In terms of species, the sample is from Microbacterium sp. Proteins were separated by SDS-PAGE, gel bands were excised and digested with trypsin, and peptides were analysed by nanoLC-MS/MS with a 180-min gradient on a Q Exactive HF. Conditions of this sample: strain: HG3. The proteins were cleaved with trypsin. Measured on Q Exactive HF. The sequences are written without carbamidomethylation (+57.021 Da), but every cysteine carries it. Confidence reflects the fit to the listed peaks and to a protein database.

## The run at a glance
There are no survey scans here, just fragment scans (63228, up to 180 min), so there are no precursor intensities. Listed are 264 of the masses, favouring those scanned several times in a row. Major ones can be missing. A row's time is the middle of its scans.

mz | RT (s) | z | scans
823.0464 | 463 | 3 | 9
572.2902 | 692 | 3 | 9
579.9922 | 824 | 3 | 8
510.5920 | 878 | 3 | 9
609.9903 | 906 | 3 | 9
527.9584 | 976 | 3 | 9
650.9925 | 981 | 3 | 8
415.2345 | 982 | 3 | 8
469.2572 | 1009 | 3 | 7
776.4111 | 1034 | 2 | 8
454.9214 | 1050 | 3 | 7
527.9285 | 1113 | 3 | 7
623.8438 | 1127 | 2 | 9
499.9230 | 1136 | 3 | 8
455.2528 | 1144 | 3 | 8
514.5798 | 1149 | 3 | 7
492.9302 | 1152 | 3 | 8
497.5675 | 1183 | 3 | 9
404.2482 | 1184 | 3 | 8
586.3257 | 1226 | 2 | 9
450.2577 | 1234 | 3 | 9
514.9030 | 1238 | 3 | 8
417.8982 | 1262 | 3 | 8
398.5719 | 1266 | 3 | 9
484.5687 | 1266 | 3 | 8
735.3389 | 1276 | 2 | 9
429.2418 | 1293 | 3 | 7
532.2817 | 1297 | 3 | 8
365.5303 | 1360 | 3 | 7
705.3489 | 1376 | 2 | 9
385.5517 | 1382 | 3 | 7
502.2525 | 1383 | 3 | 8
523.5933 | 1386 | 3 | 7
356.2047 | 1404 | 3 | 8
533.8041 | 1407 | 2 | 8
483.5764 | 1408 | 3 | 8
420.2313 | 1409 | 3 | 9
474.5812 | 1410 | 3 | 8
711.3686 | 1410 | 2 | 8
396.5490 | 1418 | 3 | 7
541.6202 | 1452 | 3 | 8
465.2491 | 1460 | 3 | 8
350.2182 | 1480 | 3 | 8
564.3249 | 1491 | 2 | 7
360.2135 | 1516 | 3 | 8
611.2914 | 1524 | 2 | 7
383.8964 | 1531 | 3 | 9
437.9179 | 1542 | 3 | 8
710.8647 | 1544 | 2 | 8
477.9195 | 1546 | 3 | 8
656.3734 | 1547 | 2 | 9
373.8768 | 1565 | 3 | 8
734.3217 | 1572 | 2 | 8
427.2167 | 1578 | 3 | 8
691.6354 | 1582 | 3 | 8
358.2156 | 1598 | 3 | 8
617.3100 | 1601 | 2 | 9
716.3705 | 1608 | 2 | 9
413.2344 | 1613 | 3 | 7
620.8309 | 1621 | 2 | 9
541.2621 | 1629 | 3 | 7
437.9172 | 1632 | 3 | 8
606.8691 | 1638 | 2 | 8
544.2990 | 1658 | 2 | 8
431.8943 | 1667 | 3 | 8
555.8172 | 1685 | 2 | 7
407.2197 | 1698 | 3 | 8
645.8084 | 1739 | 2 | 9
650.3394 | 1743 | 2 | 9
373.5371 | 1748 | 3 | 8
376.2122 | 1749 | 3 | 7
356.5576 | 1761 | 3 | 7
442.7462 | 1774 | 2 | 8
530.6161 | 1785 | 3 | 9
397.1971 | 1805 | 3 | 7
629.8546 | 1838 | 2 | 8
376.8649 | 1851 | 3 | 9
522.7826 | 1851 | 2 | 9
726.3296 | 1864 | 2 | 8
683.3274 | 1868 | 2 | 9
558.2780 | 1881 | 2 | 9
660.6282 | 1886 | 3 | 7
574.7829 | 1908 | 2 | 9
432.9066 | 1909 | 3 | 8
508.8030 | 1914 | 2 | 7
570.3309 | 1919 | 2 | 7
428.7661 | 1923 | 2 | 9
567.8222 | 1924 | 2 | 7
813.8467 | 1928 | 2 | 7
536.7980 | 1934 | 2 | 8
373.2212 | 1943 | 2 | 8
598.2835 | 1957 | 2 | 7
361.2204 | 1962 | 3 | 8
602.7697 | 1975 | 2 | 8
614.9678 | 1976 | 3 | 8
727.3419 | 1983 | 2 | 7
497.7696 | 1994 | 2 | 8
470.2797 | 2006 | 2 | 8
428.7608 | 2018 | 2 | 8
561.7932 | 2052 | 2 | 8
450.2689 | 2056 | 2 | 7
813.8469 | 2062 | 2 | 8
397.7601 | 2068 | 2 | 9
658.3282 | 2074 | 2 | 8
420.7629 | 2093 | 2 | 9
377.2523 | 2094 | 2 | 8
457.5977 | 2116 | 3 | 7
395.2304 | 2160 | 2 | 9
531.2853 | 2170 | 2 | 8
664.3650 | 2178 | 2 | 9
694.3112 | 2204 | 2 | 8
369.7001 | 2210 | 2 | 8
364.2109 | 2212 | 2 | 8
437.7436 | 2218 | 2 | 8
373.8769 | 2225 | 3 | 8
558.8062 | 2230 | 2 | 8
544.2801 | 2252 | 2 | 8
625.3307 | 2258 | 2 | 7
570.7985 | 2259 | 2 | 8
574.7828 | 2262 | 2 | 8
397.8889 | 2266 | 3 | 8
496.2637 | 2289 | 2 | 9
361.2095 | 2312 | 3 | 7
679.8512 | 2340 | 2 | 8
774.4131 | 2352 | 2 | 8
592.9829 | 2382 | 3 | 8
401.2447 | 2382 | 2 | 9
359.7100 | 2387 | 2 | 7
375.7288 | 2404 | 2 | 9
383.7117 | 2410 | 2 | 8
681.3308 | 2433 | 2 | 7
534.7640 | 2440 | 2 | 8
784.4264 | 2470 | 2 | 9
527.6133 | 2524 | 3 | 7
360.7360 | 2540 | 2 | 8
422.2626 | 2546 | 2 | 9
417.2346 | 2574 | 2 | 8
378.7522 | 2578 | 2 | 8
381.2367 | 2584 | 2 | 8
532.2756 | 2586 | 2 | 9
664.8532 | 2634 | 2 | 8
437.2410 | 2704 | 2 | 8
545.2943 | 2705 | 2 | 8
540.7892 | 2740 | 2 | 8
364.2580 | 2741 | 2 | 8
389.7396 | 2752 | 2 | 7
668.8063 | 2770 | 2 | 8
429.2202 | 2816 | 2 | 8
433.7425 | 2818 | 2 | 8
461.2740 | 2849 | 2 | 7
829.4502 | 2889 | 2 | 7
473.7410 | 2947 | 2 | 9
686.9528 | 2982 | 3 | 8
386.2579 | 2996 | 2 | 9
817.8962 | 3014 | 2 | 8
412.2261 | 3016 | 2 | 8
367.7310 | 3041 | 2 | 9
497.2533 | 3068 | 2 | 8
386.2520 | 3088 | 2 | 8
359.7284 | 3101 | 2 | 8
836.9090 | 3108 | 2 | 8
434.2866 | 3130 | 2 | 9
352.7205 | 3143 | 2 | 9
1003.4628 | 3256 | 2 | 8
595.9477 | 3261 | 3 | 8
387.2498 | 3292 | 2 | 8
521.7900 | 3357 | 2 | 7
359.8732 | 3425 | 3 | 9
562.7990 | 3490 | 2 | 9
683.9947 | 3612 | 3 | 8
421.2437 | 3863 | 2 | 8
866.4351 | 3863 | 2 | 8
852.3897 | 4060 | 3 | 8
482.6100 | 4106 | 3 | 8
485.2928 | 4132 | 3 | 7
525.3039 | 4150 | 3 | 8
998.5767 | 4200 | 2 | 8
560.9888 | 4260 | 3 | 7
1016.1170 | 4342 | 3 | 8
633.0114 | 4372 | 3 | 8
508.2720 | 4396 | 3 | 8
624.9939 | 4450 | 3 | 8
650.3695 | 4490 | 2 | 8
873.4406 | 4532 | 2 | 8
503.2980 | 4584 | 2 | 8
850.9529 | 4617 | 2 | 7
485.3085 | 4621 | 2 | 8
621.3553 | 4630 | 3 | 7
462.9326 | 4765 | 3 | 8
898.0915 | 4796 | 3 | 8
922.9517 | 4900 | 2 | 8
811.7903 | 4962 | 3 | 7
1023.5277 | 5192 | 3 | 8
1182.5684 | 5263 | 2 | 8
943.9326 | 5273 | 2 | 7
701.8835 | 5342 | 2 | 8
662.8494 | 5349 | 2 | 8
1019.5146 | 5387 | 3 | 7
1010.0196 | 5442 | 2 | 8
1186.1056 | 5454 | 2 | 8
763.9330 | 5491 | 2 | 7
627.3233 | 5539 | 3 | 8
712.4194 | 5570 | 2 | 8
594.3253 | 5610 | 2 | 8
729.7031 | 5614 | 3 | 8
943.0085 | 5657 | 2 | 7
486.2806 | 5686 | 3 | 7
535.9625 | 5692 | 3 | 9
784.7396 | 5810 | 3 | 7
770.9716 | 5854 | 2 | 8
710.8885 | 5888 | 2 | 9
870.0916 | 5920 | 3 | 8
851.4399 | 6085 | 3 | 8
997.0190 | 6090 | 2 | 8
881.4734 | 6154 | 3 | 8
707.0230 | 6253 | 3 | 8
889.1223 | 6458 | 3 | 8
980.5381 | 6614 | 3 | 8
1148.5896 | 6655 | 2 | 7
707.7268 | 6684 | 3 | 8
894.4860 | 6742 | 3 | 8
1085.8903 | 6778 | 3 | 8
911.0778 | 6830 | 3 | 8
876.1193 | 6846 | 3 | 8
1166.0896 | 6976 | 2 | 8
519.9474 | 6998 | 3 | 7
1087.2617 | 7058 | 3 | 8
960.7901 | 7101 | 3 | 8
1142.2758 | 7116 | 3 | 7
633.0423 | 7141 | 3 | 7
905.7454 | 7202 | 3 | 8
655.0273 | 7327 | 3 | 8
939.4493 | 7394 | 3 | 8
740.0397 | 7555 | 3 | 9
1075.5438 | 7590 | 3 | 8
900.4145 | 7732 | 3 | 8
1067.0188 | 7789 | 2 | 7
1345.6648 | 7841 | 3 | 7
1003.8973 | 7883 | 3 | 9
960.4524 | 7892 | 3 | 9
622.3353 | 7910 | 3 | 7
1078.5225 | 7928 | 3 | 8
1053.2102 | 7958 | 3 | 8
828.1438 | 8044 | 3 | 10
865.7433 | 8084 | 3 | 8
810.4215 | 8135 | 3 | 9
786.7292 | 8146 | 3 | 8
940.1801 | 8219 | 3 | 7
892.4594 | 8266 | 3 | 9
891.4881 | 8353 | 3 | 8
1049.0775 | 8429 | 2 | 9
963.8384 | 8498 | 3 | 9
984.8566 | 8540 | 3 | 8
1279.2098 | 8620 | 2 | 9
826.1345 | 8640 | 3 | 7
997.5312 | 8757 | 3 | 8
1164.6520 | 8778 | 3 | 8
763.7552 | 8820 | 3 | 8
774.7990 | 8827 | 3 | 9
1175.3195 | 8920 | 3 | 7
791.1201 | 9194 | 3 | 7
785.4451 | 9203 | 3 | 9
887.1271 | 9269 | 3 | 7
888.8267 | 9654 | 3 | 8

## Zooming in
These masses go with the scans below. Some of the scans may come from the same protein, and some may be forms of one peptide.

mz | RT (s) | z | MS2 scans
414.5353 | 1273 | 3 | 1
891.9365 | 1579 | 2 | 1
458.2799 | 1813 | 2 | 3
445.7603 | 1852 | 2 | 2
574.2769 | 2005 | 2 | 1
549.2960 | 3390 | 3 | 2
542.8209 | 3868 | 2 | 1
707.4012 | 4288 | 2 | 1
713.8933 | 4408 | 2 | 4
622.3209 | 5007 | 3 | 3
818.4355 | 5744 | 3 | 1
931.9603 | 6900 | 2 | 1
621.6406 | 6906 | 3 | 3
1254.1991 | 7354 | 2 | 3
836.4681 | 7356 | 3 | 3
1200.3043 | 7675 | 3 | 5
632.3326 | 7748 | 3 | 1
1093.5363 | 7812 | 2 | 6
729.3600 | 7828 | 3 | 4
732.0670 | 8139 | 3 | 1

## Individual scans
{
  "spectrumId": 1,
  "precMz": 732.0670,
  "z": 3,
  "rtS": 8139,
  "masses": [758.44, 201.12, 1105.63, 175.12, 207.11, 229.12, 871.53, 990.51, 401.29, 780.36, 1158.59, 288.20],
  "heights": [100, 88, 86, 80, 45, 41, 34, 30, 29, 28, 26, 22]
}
Interpreted peaks: 758.44 = y6 | 201.12 = a2 | 1105.63 = y9 | 175.12 = y1 | 229.12 = b2 | 871.53 = y7 | 990.51 = b11 | 401.29 = y3 | 780.36 = b9 | 1158.59 = b13-H2O | 288.20 = y2
Best hit: DITAGGHGAPLVSFLDELLLR (confidence 90%)

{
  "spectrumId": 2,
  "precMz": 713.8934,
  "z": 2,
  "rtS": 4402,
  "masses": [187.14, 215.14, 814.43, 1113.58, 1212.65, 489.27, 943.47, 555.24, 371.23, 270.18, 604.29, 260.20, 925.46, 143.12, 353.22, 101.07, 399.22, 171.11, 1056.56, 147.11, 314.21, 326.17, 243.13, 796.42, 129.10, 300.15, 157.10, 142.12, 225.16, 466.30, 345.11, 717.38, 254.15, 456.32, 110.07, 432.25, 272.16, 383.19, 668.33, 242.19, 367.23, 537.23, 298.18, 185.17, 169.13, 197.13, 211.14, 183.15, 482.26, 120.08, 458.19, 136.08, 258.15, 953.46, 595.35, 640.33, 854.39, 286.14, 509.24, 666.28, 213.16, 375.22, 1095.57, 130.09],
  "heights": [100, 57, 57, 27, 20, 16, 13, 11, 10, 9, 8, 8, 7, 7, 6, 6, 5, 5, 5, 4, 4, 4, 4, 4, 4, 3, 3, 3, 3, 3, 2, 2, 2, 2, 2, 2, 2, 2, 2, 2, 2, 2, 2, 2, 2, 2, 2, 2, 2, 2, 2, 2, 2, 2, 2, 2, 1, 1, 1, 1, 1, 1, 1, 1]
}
Interpreted peaks: 187.14 = a2 | 215.14 = b2 | 814.43 = y8 | 1113.58 = y11 | 1212.65 = y12 | 489.27 = y5 | 943.47 = y9 | 555.24 = int PLDGGD | 371.23 = b4 | 270.18 = int IVG | 604.29 = y6 | 260.20 = y2 | 925.46 = y9-H2O | 143.12 = int GL-CO | 353.22 = b4-H2O | 399.22 = int VGLE | 171.11 = int GL | 1056.56 = y10 | 147.11 = y1 | 314.21 = b3 | 326.17 = int PLD | 243.13 = int LE | 796.42 = y8-H2O | 129.10 = y1-H2O | 300.15 = int GLE | 157.10 = int VG | 466.30 = b5-H2O | 345.11 = int DGGD | 717.38 = y7 | 432.25 = y4 | 383.19 = int PLDG | 242.19 = y2-H2O | 185.17 = int IV-CO | 197.13 = b2-H2O | 211.14 = int PL | 183.15 = int PL-CO | 595.35 = b6-H2O | 286.14 = int LDG | 213.16 = int IV | 375.22 = y3 | 1095.57 = y11-H2O | 130.09 = y1-NH3
Best hit: TIVGLEPLDGGDLK (confidence 99%)

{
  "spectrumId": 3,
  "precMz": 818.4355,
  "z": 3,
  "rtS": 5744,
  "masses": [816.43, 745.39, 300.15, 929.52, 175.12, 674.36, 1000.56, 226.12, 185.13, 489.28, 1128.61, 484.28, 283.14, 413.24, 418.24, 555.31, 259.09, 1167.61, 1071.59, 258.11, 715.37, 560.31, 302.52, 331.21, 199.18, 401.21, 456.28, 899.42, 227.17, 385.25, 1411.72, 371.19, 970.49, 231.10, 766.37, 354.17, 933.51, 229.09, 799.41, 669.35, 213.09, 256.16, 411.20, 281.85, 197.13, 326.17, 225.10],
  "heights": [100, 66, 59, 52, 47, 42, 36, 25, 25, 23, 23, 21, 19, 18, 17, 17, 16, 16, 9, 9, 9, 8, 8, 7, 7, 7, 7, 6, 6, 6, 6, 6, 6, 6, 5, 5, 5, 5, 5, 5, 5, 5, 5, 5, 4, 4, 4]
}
Interpreted peaks: 816.43 = y9 | 745.39 = y8 | 300.15 = b3 | 929.52 = y10 | 175.12 = y1 | 674.36 = y7 | 1000.56 = y11 | 226.12 = int PQ | 185.13 = int LA | 489.28 = y5 | 1128.61 = y13 | 484.28 = b5 | 283.14 = int GPQ | 413.24 = b4 | 418.24 = y4 | 555.31 = b6 | 1071.59 = y12 | 560.31 = y6 | 331.21 = y3 | 199.18 = int LL-CO | 401.21 = y4-NH3 | 456.28 = a5 | 227.17 = int LL | 385.25 = a4 | 766.37 = b9-NH3 | 354.17 = int PQGA | 229.09 = int NGG | 669.35 = b7 | 256.16 = int LAA
Best hit: ADLLAANGGIFGPQGAAIAANAASGVR (confidence 99%)

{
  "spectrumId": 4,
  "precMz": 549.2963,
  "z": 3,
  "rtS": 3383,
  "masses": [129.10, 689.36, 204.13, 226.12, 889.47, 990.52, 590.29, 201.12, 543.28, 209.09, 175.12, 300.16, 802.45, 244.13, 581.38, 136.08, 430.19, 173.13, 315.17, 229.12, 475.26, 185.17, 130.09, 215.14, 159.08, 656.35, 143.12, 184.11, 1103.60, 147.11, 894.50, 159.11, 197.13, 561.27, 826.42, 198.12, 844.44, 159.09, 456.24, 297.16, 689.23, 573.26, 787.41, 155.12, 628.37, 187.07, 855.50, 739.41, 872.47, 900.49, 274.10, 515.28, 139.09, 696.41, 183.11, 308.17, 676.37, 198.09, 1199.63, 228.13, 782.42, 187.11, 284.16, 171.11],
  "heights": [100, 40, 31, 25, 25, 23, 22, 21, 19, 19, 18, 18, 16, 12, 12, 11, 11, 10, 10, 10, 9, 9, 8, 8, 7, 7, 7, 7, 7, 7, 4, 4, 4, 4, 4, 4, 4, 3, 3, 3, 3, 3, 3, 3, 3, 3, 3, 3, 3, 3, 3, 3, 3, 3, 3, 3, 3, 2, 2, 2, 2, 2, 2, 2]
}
Interpreted peaks: 129.10 = y1-H2O | 689.36 = y6 | 204.13 = y2 | 226.12 = b2-H2O | 889.47 = y8 | 990.52 = y9 | 590.29 = y5 | 201.12 = int SL | 543.28 = b5 | 300.16 = int ADI | 802.45 = y7 | 244.13 = b2 | 430.19 = b4 | 173.13 = int SL-CO | 315.17 = b3 | 229.12 = int DI | 475.26 = y4 | 130.09 = y1-NH3 | 215.14 = int LT | 159.08 = int AD-CO | 656.35 = b6 | 1103.60 = y10 | 147.11 = y1 | 197.13 = int LT-H2O | 844.44 = b8 | 297.16 = b3-H2O | 573.26 = y5-NH3 | 628.37 = a6 | 187.07 = int AD | 739.41 = b7-H2O | 515.28 = a5 | 183.11 = int SL-H2O | 187.11 = y2-NH3
Best hit: DKADILTSLVDRDGK (confidence 99%)

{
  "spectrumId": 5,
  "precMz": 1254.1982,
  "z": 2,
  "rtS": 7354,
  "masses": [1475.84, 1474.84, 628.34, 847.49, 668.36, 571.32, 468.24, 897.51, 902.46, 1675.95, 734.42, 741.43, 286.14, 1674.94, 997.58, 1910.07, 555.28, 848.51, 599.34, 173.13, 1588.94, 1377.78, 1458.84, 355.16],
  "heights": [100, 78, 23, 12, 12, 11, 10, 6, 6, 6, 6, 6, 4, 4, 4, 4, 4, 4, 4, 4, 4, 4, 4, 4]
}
Interpreted peaks: 1475.84 = y16 iso1 | 1474.84 = y16 | 628.34 = y7 | 668.36 = b7-H2O | 571.32 = y6 | 468.24 = b5-H2O | 897.51 = y10 | 902.46 = b9-H2O | 1675.95 = y18 iso1 | 741.43 = y8 | 286.14 = int IDG | 1674.94 = y18 | 599.34 = b6 | 173.13 = a2 | 1377.78 = y15
Best hit: SLIDGLSFSLPPNGIVGVIGPNGVGK (confidence 90%)

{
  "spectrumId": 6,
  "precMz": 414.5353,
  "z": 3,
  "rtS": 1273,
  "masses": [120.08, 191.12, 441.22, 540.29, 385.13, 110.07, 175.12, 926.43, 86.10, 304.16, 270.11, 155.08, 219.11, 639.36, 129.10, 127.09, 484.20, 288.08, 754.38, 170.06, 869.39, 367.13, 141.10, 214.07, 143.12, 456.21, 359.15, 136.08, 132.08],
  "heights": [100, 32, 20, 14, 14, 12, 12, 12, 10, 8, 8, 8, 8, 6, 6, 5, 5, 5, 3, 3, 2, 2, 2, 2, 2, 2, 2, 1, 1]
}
Interpreted peaks: 120.08 = imm. F | 191.12 = a2 | 441.22 = y3 | 540.29 = y4 | 385.13 = int PGDD | 110.07 = imm. H | 175.12 = y1 | 926.43 = y8 | 304.16 = y2 | 270.11 = int PGD | 155.08 = int PG | 219.11 = b2 | 639.36 = y5 | 127.09 = int PG-CO | 484.20 = int PGDDV | 288.08 = int GDD | 754.38 = y6
Best hit: FAPGDDVVHER (confidence 99%)

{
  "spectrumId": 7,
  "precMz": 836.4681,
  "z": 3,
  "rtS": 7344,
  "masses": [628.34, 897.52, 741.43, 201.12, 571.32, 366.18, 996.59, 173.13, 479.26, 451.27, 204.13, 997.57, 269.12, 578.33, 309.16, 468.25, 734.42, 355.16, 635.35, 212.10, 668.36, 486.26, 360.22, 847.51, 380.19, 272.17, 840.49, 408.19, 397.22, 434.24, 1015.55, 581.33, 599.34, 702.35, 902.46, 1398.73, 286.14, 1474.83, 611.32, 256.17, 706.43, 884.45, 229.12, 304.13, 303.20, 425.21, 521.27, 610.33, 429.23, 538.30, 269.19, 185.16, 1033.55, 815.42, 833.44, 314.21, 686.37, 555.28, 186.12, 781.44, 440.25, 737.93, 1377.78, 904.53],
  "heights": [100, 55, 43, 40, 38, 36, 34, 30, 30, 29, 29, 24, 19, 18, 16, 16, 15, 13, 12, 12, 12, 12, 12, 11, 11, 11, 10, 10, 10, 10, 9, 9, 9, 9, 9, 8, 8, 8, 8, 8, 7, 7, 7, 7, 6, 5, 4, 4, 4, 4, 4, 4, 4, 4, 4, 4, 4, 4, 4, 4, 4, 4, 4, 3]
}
Same neutral mass as scan 5, at another charge and at about the same time. The peaks in common include that scan's b6, y6, y7, y8, y10, y15 and y16.
Interpreted peaks: 628.34 = y7 | 897.52 = y10 | 741.43 = y8 | 201.12 = b2 | 571.32 = y6 | 366.18 = int PPNG | 996.59 = y11 | 173.13 = a2 | 479.26 = int PPNGI | 204.13 = y2 | 269.12 = int PNG | 578.33 = int PPNGIV | 309.16 = int PPN | 468.25 = b5-H2O | 212.10 = int PN | 668.36 = b7-H2O | 486.26 = b5 | 360.22 = y4 | 840.49 = y9 | 1015.55 = b10-H2O | 581.33 = b6-H2O | 599.34 = b6 | 902.46 = b9-H2O | 1398.73 = b14 | 286.14 = int IDG | 1474.83 = y16 | 611.32 = y7-NH3 | 256.17 = int VGV | 229.12 = int ID | 303.20 = y3 | 425.21 = int PNGVG | 429.23 = b4 | 538.30 = int PNGIVG | 1033.55 = b10 | 815.42 = b8-H2O | 833.44 = b8 | 314.21 = b3 | 686.37 = b7 | 186.12 = y2-H2O | 737.93 = y16++ | 1377.78 = y15
Best hit: SLIDGLSFSLPPNGIVGVIGPNGVGK (confidence 99%)

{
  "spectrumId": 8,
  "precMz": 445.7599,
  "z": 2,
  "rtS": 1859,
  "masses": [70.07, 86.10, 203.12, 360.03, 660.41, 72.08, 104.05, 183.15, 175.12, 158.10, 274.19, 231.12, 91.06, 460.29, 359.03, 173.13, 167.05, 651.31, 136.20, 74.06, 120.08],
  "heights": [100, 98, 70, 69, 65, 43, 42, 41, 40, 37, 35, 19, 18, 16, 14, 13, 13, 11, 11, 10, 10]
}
Interpreted peaks: 86.10 = imm. L/I | 203.12 = a2 | 660.41 = y6 | 72.08 = imm. V | 104.05 = imm. M | 175.12 = y1 | 231.12 = b2 | 460.29 = y4 | 74.06 = imm. T
Best hit: MVTVIATR (confidence 90%)

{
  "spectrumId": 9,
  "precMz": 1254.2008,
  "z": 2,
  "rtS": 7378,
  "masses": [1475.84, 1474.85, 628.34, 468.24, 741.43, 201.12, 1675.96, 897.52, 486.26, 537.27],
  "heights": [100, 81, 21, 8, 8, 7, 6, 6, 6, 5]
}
The same neutral mass as scan 7, at another charge. The peaks in common include that scan's b2, b5, y7, y8, y10 and y16.
Interpreted peaks: 1474.85 = y16 | 628.34 = y7 | 468.24 = b5-H2O | 741.43 = y8 | 201.12 = b2 | 897.52 = y10 | 486.26 = b5
Best hit: SLIDGLSFSLPPNGIVGVIGPNGVGK (confidence 60%)

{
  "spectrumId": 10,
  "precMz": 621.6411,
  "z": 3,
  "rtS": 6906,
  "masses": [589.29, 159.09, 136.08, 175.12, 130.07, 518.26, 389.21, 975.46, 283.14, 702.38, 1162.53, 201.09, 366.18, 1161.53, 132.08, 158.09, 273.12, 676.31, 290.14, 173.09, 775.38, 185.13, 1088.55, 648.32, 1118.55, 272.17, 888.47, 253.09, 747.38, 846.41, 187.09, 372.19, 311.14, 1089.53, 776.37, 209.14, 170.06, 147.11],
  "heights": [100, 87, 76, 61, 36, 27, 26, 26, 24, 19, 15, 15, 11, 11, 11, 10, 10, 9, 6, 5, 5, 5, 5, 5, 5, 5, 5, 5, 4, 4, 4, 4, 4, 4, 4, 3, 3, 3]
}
Interpreted peaks: 589.29 = y5 | 159.09 = imm. W | 136.08 = imm. Y | 175.12 = y1 | 518.26 = y4 | 389.21 = y3 | 975.46 = b8 | 283.14 = a2 | 702.38 = y6 | 1162.53 = b9 iso1 | 201.09 = int AE | 366.18 = int LDH | 1161.53 = b9 | 158.09 = y1-NH3 | 273.12 = y2-NH3 | 676.31 = b5 | 290.14 = y2 | 173.09 = int AE-CO | 775.38 = b6 | 185.13 = int IA | 1088.55 = y9 | 648.32 = a5 | 888.47 = y7 | 253.09 = int DH | 846.41 = b7 | 372.19 = y3-NH3 | 311.14 = b2
Best hit: YFLDHVAEWIAEVDR (confidence 99%)

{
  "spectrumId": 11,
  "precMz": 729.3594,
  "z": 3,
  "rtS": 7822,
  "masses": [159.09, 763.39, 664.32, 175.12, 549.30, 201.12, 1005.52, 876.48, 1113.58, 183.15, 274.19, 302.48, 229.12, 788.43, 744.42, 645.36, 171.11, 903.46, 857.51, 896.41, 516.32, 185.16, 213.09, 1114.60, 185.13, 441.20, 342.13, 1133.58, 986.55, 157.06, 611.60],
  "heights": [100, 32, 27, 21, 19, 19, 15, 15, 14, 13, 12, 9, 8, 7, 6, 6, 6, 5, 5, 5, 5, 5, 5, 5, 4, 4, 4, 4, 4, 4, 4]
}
Interpreted peaks: 159.09 = imm. W | 763.39 = y7 | 664.32 = y6 | 175.12 = y1 | 549.30 = y5 | 201.12 = a2 | 1005.52 = y9 | 876.48 = y8 | 229.12 = b2 | 213.09 = int PD | 441.20 = int PDEV | 342.13 = int PDE | 1133.58 = y10
Best hit: DIWPTPDEVQEIVDSSISR (confidence 90%)

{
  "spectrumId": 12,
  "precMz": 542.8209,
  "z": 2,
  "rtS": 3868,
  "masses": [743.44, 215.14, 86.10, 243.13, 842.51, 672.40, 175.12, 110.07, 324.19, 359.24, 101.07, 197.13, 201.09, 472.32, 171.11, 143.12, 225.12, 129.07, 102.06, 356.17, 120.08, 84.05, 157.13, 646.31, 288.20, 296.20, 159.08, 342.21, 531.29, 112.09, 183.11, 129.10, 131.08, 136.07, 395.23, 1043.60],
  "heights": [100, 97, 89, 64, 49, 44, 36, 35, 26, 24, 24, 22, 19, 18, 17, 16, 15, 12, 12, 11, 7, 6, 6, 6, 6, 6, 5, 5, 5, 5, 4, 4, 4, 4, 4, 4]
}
Interpreted peaks: 743.44 = y7 | 215.14 = a2 | 86.10 = imm. L/I | 243.13 = b2 | 842.51 = y8 | 672.40 = y6 | 175.12 = y1 | 324.19 = b3-H2O | 359.24 = y3 | 201.09 = int AE | 472.32 = y4 | 171.11 = int VA | 143.12 = int VA-CO | 225.12 = b2-H2O | 102.06 = a1 | 84.05 = imm. E-H2O | 288.20 = y2 | 112.09 = imm. R-NH3 | 395.23 = b4-H2O
Best hit: ELVAEAIALR (confidence 99%)

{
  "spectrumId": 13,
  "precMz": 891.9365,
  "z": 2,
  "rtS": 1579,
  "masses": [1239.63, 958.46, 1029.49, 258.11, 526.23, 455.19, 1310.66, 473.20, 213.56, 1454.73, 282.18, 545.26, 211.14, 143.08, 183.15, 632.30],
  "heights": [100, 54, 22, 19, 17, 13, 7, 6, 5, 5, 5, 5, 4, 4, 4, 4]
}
Interpreted peaks: 1239.63 = y13 | 958.46 = y10 | 1029.49 = y11 | 258.11 = b3 | 526.23 = b7-H2O | 455.19 = b6-H2O | 1310.66 = y14 | 473.20 = b6 | 1454.73 = y16 | 282.18 = int API | 545.26 = y5 | 211.14 = int PI | 143.08 = int AA | 183.15 = int PI-CO | 632.30 = y6
Best hit: ADAAGSAPIAPASASPSRDA (confidence 90%)

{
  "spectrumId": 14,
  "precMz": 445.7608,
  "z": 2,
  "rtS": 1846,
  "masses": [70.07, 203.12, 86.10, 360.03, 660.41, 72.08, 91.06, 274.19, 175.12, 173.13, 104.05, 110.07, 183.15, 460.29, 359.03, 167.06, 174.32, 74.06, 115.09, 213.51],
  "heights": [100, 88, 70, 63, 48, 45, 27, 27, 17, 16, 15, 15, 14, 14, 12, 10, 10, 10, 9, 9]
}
Same precursor as scan 8 and at about the same time. Shared peaks include that scan's y1, y4 and y6.
Interpreted peaks: 203.12 = a2 | 86.10 = imm. L/I | 660.41 = y6 | 72.08 = imm. V | 175.12 = y1 | 104.05 = imm. M | 460.29 = y4 | 74.06 = imm. T
Best hit: MVTVIATR (confidence 90%)

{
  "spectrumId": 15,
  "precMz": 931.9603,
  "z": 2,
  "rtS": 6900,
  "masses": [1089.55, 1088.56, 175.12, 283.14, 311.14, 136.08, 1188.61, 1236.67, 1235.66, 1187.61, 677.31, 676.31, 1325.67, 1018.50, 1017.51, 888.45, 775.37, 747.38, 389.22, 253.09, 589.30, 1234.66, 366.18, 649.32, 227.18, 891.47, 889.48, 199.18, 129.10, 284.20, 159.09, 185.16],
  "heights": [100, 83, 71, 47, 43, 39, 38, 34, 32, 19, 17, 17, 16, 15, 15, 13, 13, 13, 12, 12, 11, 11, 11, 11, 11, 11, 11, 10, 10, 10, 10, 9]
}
The same neutral mass as scan 10, in a different charge state and at about the same time. Shared peaks include scan 10's b2, b5, b6, y1, y3, y5, y7 and y9.
Interpreted peaks: 1088.56 = y9 | 175.12 = y1 | 283.14 = a2 | 311.14 = b2 | 136.08 = imm. Y | 1187.61 = y10 | 676.31 = b5 | 1017.51 = y8 | 888.45 = y7 | 775.37 = b6 | 747.38 = a6 | 389.22 = y3 | 253.09 = int DH | 589.30 = y5 | 366.18 = int LDH | 159.09 = imm. W
Best hit: YFLDHVAEWIAEVDR (confidence 99%)

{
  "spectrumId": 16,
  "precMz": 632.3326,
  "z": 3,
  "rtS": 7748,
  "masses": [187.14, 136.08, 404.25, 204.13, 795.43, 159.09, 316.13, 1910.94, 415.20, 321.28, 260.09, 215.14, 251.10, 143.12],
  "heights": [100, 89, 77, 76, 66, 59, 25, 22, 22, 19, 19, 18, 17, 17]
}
Interpreted peaks: 187.14 = a2 | 136.08 = imm. Y | 404.25 = y4 | 204.13 = y2 | 795.43 = y7 | 159.09 = imm. W | 316.13 = int WE | 415.20 = int WEV | 260.09 = int SDG | 215.14 = b2
Best hit: TLWEVVSDGLDYITVGK (confidence 90%)

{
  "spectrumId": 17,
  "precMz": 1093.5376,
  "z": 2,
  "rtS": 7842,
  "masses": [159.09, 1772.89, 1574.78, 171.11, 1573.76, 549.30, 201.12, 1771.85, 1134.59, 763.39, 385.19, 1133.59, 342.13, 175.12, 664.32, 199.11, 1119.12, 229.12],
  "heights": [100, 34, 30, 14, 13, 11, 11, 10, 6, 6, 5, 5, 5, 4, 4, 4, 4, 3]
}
Same neutral mass as scan 11, in a different charge state and at about the same time. Shared peaks include that scan's b2, y1, y5, y6, y7 and y10.
Interpreted peaks: 159.09 = imm. W | 171.11 = int PT-CO | 1573.76 = y14 | 549.30 = y5 | 201.12 = a2 | 1771.85 = y16 | 1134.59 = y10 iso1 | 763.39 = y7 | 385.19 = int WPT | 1133.59 = y10 | 342.13 = int PDE | 175.12 = y1 | 664.32 = y6 | 199.11 = int PT | 229.12 = b2
Best hit: DIWPTPDEVQEIVDSSISR (confidence 90%)

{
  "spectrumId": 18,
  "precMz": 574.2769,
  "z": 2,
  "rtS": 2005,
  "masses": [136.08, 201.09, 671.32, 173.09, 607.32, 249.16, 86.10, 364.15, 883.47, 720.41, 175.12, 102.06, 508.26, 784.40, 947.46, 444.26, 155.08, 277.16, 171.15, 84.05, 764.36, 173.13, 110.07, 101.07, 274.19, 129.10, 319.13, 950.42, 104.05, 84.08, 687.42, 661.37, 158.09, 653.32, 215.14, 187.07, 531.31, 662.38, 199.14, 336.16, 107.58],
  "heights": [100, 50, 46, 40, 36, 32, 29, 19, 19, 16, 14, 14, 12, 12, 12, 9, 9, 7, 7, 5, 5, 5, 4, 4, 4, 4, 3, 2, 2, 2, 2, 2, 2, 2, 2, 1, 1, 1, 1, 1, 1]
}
Interpreted peaks: 136.08 = imm. Y | 201.09 = b2 | 671.32 = y5 | 173.09 = a2 | 607.32 = y5-CH4SO | 249.16 = int YI-CO | 86.10 = imm. L/I | 364.15 = b3 | 883.47 = y7-CH4SO | 720.41 = y6-CH4SO | 175.12 = y1 | 102.06 = imm. E | 508.26 = y4 | 784.40 = y6 | 947.46 = y7 | 444.26 = y4-CH4SO | 277.16 = int YI | 84.05 = imm. E-H2O | 274.19 = y2 | 104.05 = imm. M | 158.09 = y1-NH3 | 336.16 = a3
Best hit: AEYIYSM[Oxidation]VR (confidence 99%)

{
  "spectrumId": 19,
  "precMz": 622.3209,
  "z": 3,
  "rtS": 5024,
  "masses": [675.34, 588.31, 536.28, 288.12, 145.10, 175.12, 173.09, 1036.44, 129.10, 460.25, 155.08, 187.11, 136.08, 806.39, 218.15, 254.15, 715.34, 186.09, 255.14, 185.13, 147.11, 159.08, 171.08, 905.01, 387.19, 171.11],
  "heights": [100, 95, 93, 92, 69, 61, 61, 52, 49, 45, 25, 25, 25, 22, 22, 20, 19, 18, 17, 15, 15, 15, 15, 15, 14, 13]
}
Interpreted peaks: nothing assigned
Best hit: no peptide assigned
Some peaks fit a peptide that may have been co-isolated: TADVVSAALDDMSGATSPR, 3+, precursor 621.96. Ions: 173.09 = b2 | 175.12 = y1 | 288.12 = b3 | 387.19 = b4 | 460.25 = y4 | 588.31 = y6 | 675.34 = y7 | 1036.44 = y10

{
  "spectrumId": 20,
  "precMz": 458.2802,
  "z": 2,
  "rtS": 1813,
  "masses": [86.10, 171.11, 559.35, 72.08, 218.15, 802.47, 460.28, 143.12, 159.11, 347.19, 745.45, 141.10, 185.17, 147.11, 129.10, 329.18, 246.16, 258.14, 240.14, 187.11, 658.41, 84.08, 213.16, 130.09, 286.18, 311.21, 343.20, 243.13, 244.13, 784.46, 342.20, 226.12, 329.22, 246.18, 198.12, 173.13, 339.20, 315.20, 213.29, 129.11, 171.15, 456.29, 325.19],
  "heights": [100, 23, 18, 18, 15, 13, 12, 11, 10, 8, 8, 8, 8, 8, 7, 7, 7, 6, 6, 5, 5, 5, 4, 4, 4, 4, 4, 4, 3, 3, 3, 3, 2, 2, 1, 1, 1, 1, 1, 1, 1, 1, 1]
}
Interpreted peaks: 86.10 = imm. L/I | 171.11 = b2 | 559.35 = y5 | 72.08 = imm. V | 218.15 = y2 | 802.47 = y8 | 460.28 = y4 | 143.12 = a2 | 159.11 = int SV-CO | 347.19 = y3 | 745.45 = y7 | 185.17 = int VI-CO | 147.11 = y1 | 129.10 = y1-H2O | 329.18 = y3-H2O | 258.14 = b3 | 240.14 = b3-H2O | 187.11 = int SV | 658.41 = y6 | 84.08 = imm. K-NH3 | 213.16 = int VI | 130.09 = y1-NH3 | 286.18 = int SVV | 343.20 = int GSVV | 243.13 = int IE | 244.13 = int GSV | 784.46 = y8-H2O | 342.20 = int VIE | 226.12 = int GSV-H2O | 339.20 = b4-H2O | 456.29 = b5
Best hit: LGSVVIEAK (confidence 99%)

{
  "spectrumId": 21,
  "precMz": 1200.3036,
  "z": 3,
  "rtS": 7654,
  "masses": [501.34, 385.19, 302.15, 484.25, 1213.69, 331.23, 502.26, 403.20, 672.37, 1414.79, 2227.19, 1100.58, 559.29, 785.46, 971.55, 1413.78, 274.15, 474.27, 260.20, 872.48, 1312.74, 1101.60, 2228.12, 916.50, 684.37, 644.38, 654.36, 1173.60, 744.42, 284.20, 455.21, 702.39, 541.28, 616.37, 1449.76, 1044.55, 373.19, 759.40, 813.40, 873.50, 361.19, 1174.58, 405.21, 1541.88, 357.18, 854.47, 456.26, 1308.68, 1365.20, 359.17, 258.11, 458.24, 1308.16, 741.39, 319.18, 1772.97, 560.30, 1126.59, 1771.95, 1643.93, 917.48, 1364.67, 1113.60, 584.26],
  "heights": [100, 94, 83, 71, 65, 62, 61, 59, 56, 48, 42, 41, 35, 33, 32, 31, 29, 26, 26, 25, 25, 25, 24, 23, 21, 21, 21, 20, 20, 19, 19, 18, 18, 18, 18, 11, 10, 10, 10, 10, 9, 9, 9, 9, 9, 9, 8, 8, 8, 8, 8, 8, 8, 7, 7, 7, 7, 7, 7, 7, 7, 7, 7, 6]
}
Interpreted peaks: 501.34 = y5 | 302.15 = int PGF | 484.25 = b5-H2O | 1213.69 = y11 | 331.23 = y3 | 502.26 = b5 | 403.20 = int PGFT | 1100.58 = y10 | 559.29 = int PGFTVG | 971.55 = y9 | 1413.78 = y13 | 474.27 = a5 | 260.20 = y2 | 872.48 = b9 | 1312.74 = y12 | 684.37 = b7-H2O | 744.42 = y7 | 284.20 = int GIL | 455.21 = int PELD | 702.39 = b7 | 616.37 = y6 | 373.19 = int LMQ | 759.40 = b8 | 405.21 = int GFTV | 1541.88 = y14 | 357.18 = int LEN | 854.47 = b9-H2O | 258.11 = int QE | 741.39 = b8-H2O | 1771.95 = y16 | 1113.60 = y20++
Best hit: LSPGFTVGILMQEPELDETKTVLENIQDGIAIK (confidence 99%)

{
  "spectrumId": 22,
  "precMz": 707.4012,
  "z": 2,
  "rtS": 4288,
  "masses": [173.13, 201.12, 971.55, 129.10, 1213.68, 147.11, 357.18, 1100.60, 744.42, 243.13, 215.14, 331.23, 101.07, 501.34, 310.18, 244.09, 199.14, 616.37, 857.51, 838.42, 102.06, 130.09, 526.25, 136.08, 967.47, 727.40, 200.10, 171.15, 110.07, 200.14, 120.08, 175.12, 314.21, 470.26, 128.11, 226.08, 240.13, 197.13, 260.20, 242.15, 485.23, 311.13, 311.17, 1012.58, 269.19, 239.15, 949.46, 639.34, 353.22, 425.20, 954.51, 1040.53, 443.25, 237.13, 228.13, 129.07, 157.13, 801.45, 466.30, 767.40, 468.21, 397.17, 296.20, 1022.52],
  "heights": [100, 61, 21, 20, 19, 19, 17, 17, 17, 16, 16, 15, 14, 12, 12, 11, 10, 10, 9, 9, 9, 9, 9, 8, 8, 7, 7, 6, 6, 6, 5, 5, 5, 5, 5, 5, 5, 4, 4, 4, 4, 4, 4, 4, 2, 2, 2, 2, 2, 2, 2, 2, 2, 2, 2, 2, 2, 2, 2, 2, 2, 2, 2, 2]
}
Interpreted peaks: 173.13 = a2 | 201.12 = b2 | 971.55 = y9 | 129.10 = y1-H2O | 1213.68 = y11 | 147.11 = y1 | 357.18 = int LEN | 1100.60 = y10 | 744.42 = y7 | 243.13 = int LE | 215.14 = int LE-CO | 331.23 = y3 | 101.07 = imm. Q | 501.34 = y5 | 244.09 = int EN | 616.37 = y6 | 857.51 = y8 | 102.06 = imm. E | 130.09 = y1-NH3 | 727.40 = y7-NH3 | 200.14 = int NI-CO | 314.21 = b3 | 470.26 = int LENI | 226.08 = int EN-H2O | 260.20 = y2 | 242.15 = int IQ | 485.23 = int ENIQ | 443.25 = b4 | 228.13 = int NI | 296.20 = b3-H2O
Best hit: TVLENIQDGIAIK (confidence 50%) or TVIENIQDGIAIK (confidence 50%)
Mass alone cannot separate the I and L versions.

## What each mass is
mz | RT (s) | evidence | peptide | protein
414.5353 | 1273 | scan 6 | FAPGDDVVHER | DEAD/DEAH box helicase (A0AAD3X2T5)
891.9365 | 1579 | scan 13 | ADAAGSAPIAPASASPSRDA | -
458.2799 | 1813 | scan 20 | LGSVVIEAK | ettA
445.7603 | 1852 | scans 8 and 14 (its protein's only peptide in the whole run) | MVTVIATR | DNA polymerase III subunit delta (A0ACD4BAQ8) (rests on one peptide)
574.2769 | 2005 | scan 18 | AEYIYSM[Oxidation]VR | ettA
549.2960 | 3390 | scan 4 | DKADILTSLVDRDGK | DEAD/DEAH box helicase (A0AAD3X2T5)
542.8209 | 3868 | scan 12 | ELVAEAIALR | -
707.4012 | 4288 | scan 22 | TVLENIQDGIAIK (I or L uncertain) | ettA
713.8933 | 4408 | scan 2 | TIVGLEPLDGGDLK | ettA
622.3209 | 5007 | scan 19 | no label | -
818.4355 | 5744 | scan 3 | ADLLAANGGIFGPQGAAIAANAASGVR | -
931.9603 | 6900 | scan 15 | YFLDHVAEWIAEVDR | ettA
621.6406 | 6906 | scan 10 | YFLDHVAEWIAEVDR | ettA
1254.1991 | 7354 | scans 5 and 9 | SLIDGLSFSLPPNGIVGVIGPNGVGK | ettA
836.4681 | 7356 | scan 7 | SLIDGLSFSLPPNGIVGVIGPNGVGK | ettA
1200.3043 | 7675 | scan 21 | LSPGFTVGILMQEPELDETKTVLENIQDGIAIK | ettA
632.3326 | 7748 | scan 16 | TLWEVVSDGLDYITVGK | ettA
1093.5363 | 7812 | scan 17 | DIWPTPDEVQEIVDSSISR | -
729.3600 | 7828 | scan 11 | DIWPTPDEVQEIVDSSISR | -
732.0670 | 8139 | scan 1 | DITAGGHGAPLVSFLDELLLR | -

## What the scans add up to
- Scans 2, 5, 7, 10, 15, 16, 18, 20, 21 and 22: 8 peptides of Energy-dependent translational throttle protein EttA (ettA, A0ACD4B1E5, Microbacterium maritypicum). These scans cover residues 2-10, 64-96, 218-232, 318-326, 336-361, 367-380 and 402-418 of its 559 residues. Scan 9 may belong here too.
- Scans 4 and 6: 2 peptides of DEAD/DEAH box helicase (F6W70_11925, A0AAD3X2T5, Microbacterium maritypicum). These scans cover residues 340-350 and 596-610 of its 758 residues.